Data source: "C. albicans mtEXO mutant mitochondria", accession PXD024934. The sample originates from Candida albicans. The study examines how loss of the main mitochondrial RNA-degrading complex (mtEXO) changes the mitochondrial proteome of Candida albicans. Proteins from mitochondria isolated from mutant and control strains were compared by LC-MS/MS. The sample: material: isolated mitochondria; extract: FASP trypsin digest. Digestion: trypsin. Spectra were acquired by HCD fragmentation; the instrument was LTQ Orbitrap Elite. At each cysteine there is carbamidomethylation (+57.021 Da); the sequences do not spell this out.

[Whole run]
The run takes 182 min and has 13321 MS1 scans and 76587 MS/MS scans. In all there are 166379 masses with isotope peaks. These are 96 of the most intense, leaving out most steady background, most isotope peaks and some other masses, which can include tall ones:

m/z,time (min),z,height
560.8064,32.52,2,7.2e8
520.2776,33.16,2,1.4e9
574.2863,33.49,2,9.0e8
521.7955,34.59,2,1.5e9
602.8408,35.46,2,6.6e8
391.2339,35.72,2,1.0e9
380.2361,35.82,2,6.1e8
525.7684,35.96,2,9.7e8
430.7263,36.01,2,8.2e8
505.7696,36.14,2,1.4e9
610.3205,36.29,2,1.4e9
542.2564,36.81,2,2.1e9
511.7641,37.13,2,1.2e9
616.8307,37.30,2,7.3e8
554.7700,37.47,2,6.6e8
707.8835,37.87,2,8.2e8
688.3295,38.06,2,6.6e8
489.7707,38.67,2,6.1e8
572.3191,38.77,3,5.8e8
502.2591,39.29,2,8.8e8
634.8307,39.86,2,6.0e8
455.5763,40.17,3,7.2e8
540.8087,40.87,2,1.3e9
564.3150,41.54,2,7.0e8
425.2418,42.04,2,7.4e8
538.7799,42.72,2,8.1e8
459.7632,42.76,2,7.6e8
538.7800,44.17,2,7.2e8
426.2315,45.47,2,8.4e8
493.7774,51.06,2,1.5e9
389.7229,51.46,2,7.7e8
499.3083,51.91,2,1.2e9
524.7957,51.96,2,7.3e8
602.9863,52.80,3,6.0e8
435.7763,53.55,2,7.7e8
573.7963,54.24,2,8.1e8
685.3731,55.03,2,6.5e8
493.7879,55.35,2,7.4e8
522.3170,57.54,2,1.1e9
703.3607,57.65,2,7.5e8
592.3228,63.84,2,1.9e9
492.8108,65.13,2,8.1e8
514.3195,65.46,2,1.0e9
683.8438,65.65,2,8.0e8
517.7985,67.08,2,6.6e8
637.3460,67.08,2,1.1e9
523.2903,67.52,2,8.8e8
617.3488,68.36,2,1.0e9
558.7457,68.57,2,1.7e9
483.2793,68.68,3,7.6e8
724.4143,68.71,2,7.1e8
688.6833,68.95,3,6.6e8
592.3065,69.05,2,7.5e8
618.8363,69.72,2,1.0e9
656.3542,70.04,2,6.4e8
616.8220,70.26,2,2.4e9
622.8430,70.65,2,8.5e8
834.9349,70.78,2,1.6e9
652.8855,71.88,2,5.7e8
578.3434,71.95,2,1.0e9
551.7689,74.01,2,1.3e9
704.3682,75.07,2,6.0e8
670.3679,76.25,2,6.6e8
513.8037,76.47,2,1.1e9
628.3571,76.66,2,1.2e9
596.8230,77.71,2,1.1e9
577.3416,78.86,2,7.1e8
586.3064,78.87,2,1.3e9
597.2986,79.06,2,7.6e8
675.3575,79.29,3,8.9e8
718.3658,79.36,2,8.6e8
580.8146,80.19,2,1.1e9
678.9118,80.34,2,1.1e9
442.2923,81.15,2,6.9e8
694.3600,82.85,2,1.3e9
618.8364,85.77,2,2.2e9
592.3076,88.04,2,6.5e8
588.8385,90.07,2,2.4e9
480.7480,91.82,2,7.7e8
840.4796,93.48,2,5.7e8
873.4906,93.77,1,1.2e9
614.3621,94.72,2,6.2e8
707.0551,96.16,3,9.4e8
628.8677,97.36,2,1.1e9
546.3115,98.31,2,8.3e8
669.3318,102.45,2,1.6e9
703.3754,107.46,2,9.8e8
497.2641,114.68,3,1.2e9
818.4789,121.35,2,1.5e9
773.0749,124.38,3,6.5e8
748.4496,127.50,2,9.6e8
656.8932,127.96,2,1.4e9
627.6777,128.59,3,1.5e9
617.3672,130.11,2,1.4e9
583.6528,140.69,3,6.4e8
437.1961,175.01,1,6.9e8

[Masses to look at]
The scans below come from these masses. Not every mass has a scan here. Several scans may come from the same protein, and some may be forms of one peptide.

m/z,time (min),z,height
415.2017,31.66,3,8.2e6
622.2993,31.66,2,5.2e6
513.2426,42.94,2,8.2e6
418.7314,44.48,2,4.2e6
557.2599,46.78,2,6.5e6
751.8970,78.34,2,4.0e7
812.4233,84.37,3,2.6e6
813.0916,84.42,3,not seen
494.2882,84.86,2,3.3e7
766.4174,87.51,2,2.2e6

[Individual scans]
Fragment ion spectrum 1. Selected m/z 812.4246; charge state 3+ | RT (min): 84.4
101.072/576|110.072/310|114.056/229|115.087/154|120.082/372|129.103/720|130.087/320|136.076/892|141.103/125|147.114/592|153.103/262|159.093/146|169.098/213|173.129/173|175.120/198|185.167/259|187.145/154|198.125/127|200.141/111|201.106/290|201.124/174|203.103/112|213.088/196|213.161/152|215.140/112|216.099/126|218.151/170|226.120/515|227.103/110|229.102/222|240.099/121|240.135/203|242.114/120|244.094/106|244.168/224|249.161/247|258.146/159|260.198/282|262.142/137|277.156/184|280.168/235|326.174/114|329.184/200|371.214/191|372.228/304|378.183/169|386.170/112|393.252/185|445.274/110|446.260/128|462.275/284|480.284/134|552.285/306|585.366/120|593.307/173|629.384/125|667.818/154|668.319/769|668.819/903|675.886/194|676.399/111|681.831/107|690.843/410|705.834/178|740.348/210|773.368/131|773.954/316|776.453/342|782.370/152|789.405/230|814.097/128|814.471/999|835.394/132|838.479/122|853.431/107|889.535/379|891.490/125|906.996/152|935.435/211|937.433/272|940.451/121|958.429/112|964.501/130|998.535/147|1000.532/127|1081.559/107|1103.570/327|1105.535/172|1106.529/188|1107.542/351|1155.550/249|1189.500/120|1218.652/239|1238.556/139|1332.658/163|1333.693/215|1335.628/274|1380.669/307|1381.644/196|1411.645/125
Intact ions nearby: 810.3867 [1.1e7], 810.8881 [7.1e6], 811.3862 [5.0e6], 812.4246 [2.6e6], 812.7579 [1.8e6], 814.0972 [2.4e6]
Best hit: VYRPLFIVDDNPDSETKGELK - 0.90
Ion assignments: 147.11 -> y1 +K; 260.20 -> y2 +L; 446.26 -> y4 +GE; 891.49 -> y8; 1103.57 -> y10 +PD; 552.29 -> y10++; 1332.66 -> y12 +DN; 629.38 -> b5; 776.45 -> b6 +F; 889.54 -> b7 +I; 445.27 -> b7++; 1218.65 -> b10 +VDD; 129.10 -> y1-H2O; 130.09 -> y1-NH3; 120.08 -> immonium F; 136.08 -> immonium Y

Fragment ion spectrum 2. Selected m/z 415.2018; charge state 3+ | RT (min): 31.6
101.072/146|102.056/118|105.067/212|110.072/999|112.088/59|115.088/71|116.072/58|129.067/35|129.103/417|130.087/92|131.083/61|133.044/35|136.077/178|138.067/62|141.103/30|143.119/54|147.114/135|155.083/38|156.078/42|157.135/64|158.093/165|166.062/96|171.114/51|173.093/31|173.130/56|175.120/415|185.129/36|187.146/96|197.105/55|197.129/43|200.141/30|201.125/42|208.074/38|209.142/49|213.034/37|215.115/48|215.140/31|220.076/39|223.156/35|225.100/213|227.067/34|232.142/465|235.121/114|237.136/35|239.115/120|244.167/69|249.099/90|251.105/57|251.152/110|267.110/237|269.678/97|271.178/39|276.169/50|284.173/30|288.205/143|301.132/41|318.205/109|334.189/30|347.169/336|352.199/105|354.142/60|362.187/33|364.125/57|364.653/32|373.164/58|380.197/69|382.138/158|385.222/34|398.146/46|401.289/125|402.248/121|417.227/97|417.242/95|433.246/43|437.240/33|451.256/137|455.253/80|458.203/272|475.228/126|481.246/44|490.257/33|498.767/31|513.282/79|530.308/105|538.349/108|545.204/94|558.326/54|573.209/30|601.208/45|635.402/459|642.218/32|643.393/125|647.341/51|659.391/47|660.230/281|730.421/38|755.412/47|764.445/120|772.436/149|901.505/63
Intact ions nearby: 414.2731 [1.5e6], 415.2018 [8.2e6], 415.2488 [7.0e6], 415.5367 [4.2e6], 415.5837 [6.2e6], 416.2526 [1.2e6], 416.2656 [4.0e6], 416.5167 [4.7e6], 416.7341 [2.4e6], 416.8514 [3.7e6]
Best hit: SCSHELQNLR - 0.99
Ion assignments: 175.12 -> y1 +R; 288.21 -> y2 +L; 402.25 -> y3 +N; 530.31 -> y4 +Q; 643.39 -> y5 +L; 772.44 -> y6 +E; 455.25 -> y7++ +H; 498.77 -> y8++ +S; 601.21 -> b5; 158.09 -> y1-NH3; 271.18 -> y2-NH3; 385.22 -> y3-NH3; 513.28 -> y4-NH3; 755.41 -> y6-NH3; 490.26 -> y8-NH3++; 220.08 -> a2; 573.21 -> a5; 354.14 -> internal SHE; 362.19 -> internal HEL-H2O; 380.20 -> internal HEL; 101.07 -> immonium Q; 102.06 -> immonium E; 110.07 -> immonium H; 112.09 -> immonium R-NH3; 133.04 -> immonium C(cam)
Another precursor seems to contribute: KTLHEPHILR/3 at m/z 415.25, with 401.29 -> y3; 538.35 -> y4; 635.40 -> y5; 764.45 -> y6; 901.51 -> y7

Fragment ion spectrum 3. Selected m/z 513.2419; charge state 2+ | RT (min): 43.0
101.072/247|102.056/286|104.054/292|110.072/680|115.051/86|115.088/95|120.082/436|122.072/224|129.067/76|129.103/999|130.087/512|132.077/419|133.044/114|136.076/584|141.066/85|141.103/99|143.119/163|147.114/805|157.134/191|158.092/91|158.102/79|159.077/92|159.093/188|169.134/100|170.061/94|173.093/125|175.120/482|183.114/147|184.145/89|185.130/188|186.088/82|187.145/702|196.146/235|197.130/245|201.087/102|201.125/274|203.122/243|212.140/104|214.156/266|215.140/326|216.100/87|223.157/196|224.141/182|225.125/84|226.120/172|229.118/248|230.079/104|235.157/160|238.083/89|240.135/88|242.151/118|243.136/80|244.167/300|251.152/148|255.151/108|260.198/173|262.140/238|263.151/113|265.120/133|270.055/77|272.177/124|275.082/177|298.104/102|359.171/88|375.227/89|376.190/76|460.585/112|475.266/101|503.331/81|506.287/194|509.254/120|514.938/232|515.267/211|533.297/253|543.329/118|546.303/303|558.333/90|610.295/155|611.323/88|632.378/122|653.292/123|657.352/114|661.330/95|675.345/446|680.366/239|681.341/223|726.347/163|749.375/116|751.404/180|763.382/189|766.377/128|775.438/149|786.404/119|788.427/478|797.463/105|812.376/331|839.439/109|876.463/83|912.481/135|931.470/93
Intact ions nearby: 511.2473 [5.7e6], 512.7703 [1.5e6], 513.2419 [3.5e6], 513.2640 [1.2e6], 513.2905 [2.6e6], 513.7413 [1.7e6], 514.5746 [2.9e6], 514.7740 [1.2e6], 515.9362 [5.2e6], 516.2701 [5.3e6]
Best hit: NCAFGTIDK - 0.90
Ion assignments: 147.11 -> y1 +K; 262.14 -> y2 +D; 375.23 -> y3 +I; 533.30 -> y5 +GT; 680.37 -> y6 +F; 751.40 -> y7 +A; 275.08 -> b2 +NC; 129.10 -> y1-H2O; 130.09 -> y1-NH3; 120.08 -> immonium F; 133.04 -> immonium C(cam)

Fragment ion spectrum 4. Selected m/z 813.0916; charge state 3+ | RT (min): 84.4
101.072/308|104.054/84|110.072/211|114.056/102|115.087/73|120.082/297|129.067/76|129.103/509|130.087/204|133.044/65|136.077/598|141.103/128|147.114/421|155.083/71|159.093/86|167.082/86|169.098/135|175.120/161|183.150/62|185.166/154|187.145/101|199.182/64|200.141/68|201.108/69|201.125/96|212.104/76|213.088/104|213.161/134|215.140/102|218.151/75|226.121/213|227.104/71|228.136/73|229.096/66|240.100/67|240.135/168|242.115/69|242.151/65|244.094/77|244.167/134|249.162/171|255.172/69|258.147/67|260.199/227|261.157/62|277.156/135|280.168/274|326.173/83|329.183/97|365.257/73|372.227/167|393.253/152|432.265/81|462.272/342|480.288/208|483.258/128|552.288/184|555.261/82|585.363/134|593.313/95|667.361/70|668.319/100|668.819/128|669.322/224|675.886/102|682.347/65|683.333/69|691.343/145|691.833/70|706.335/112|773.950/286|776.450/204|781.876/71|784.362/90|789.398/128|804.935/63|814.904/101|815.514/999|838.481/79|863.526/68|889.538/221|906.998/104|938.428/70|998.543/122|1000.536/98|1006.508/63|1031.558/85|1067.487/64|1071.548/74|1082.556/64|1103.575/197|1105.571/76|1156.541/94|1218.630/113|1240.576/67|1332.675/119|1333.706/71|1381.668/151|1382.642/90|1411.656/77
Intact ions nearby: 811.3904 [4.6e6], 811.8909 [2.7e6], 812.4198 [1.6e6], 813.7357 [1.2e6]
Best hit: VYRPLFIVDDNPDSETKGELK picked at isotope +2 - 0.80 / VYRPLFIVDDN[Deamidated]PDSETKGELK picked at isotope +1 - 0.05
The extra dalton could be deamidation or an isotope peak.
Ion assignments under the best match: 147.11 -> y1 +K; 260.20 -> y2 +L; 1006.51 -> y9; 1103.58 -> y10 +P; 552.29 -> y10++; 776.45 -> b6; 889.54 -> b7 +I; 1332.68 -> b11; 129.10 -> y1-H2O; 130.09 -> y1-NH3; 120.08 -> immonium F; 136.08 -> immonium Y

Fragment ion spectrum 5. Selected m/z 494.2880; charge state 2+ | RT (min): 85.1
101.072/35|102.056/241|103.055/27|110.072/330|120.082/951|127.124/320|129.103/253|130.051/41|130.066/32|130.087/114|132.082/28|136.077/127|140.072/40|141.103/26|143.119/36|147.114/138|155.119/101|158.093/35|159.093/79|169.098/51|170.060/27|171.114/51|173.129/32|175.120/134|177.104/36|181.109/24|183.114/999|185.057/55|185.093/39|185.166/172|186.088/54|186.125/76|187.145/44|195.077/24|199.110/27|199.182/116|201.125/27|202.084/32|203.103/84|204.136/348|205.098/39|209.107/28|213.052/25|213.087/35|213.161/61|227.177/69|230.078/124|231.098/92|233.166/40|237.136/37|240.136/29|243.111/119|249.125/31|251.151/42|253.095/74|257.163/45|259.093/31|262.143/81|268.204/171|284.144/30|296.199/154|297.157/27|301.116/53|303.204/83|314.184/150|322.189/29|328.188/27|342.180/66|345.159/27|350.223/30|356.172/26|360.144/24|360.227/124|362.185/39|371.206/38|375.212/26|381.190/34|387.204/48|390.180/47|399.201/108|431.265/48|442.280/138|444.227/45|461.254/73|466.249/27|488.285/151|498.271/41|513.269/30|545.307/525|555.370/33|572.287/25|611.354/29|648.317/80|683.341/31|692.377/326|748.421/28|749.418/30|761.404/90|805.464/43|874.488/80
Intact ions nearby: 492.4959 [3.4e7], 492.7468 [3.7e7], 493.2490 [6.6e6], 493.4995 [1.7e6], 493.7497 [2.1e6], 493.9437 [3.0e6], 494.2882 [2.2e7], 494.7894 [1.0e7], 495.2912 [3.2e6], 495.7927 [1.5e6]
Best hit: LLLCALER - 0.80
Ion assignments: 175.12 -> y1 +R; 488.29 -> y4 +ALE; 648.32 -> y5 +C; 761.40 -> y6 +L; 874.49 -> y7 +L; 227.18 -> b2 +LL; 158.09 -> y1-NH3; 199.18 -> a2; 102.06 -> immonium E

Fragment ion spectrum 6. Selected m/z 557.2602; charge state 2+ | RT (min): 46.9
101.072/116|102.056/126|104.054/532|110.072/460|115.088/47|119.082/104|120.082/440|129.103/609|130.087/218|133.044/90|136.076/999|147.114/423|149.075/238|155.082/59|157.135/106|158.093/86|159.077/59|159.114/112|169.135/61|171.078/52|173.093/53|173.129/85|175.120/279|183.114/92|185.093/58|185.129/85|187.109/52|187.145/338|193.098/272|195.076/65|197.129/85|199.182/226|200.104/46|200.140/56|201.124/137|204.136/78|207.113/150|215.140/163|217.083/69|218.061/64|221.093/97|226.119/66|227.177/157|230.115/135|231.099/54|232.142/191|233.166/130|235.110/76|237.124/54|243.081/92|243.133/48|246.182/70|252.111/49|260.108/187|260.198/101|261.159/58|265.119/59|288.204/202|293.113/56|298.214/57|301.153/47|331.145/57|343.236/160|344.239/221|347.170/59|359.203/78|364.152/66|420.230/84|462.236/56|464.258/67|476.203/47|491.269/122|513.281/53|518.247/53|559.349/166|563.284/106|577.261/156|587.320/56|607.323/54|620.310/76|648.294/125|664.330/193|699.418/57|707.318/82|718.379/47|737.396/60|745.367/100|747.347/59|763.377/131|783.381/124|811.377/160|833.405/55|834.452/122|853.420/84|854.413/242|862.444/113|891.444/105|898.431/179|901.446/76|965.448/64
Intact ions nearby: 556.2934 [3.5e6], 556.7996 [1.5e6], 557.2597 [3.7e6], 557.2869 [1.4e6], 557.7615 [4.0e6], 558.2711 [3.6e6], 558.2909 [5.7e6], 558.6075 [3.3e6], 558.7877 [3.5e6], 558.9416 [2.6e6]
Best hit: MQAYEACLK - 0.99
Ion assignments: 147.11 -> y1 +K; 260.20 -> y2 +L; 420.23 -> y3 +C; 491.27 -> y4 +A; 620.31 -> y5 +E; 783.38 -> y6 +Y; 854.41 -> y7 +A; 260.11 -> b2 +MQ; 331.15 -> b3 +A; 129.10 -> y1-H2O; 130.09 -> y1-NH3; 965.45 -> y8-NH3; 243.08 -> b2-NH3; 476.20 -> b4-H2O; 364.15 -> internal AYE; 101.07 -> immonium Q; 102.06 -> immonium E; 104.05 -> immonium M; 133.04 -> immonium C(cam); 136.08 -> immonium Y

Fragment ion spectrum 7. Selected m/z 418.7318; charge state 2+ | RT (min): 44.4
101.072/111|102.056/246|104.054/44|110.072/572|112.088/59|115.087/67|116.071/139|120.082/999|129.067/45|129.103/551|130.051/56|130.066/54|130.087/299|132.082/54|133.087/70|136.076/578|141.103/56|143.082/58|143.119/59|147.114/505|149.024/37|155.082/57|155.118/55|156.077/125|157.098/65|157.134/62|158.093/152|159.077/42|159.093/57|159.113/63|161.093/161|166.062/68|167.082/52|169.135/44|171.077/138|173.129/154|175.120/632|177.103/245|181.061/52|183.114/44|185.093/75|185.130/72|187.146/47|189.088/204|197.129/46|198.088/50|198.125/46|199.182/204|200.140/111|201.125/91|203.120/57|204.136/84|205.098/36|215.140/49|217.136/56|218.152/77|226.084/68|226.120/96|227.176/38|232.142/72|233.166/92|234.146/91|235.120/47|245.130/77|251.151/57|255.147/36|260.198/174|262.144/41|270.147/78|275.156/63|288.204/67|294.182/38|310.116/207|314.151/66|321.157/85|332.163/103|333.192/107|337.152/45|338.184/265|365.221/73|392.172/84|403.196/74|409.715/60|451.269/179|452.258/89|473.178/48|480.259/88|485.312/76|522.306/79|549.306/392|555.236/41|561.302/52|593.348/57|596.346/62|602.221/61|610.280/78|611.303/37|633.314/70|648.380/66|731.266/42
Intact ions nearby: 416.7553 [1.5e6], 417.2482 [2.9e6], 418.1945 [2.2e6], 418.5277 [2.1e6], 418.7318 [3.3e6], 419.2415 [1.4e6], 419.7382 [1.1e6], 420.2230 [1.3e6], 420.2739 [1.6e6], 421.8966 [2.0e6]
Best hit: TSVPSFAK - 0.99
Ion assignments: 147.11 -> y1 +K; 218.15 -> y2 +A; 365.22 -> y3 +F; 452.26 -> y4 +S; 549.31 -> y5 +P; 275.16 -> y5++; 648.38 -> y6 +V; 189.09 -> b2 +TS; 129.10 -> y1-H2O; 130.09 -> y1-NH3; 200.14 -> y2-H2O; 201.13 -> y2-NH3; 171.08 -> b2-H2O; 270.15 -> b3-H2O; 161.09 -> a2; 314.15 -> internal PSF-H2O; 332.16 -> internal PSF; 120.08 -> immonium F

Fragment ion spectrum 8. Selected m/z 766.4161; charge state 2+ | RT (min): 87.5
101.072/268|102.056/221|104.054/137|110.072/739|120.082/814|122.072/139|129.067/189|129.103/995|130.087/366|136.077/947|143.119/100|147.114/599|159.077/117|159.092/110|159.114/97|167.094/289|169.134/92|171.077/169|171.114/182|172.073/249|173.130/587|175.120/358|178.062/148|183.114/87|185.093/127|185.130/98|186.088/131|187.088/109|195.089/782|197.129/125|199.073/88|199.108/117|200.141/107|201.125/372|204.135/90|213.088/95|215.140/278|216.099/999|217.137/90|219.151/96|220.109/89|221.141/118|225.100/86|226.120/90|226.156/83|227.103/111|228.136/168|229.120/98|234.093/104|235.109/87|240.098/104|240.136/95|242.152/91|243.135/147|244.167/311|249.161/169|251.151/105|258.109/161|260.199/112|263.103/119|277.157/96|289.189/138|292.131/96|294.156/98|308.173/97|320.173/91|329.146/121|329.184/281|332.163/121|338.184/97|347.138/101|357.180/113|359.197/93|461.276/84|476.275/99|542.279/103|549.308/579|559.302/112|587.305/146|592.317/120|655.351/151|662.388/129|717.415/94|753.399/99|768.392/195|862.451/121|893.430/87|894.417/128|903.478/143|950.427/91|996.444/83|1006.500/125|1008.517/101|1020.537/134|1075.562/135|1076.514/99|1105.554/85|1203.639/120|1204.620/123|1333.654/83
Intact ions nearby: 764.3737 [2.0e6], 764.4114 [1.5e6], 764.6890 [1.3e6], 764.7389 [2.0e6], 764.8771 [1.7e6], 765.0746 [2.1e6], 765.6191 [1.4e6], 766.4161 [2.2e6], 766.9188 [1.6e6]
Best hit: TNIYQIHIPYAAK - 0.50
Ion assignments: 147.11 -> y1 +K; 289.19 -> y3 +AA; 549.31 -> y5 +PY; 662.39 -> y6 +I; 216.10 -> b2 +TN; 329.18 -> b3 +I; 129.10 -> y1-H2O; 130.09 -> y1-NH3; 200.14 -> y2-H2O; 201.13 -> y2-NH3; 199.07 -> b2-NH3; 332.16 -> internal PYA; 542.28 -> internal YQIH; 101.07 -> immonium Q; 110.07 -> immonium H; 136.08 -> immonium Y

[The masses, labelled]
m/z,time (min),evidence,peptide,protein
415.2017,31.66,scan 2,SCSHELQNLR,IMS import disulfide relay-system CHCH-CHCH-like Cx9C domain-containing protein (Q5A1L3)
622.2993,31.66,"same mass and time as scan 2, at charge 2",SCSHELQNLR,IMS import disulfide relay-system CHCH-CHCH-like Cx9C domain-containing protein (Q5A1L3)
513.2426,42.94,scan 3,NCAFGTIDK,IMS import disulfide relay-system CHCH-CHCH-like Cx9C domain-containing protein (Q5A1L3)
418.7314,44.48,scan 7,TSVPSFAK,IMS import disulfide relay-system CHCH-CHCH-like Cx9C domain-containing protein (Q5A1L3)
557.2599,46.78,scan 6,MQAYEACLK,IMS import disulfide relay-system CHCH-CHCH-like Cx9C domain-containing protein (Q5A1L3)
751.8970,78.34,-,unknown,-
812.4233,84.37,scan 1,VYRPLFIVDDNPDSETKGELK,DNA-directed RNA polymerase subunit beta (Q5A8Y5)
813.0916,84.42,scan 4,VYRPLFIVDDNPDSETKGELK picked at isotope +2 (uncertain),DNA-directed RNA polymerase subunit beta (Q5A8Y5)
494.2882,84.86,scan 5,LLLCALER (uncertain),"DNA-directed RNA polymerase subunit beta (Q5A8Y5), if the peptide is right"
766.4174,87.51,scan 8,TNIYQIHIPYAAK (uncertain),"DNA-directed RNA polymerase subunit beta (Q5A8Y5), if the peptide is right"

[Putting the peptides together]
- Scans 2, 3, 6 and 7: 4 peptides of IMS import disulfide relay-system CHCH-CHCH-like Cx9C domain-containing protein (CAALFM_C500850CA, Q5A1L3). These scans cover residues 55-62, 71-79 and 87-105 of its 105 residues.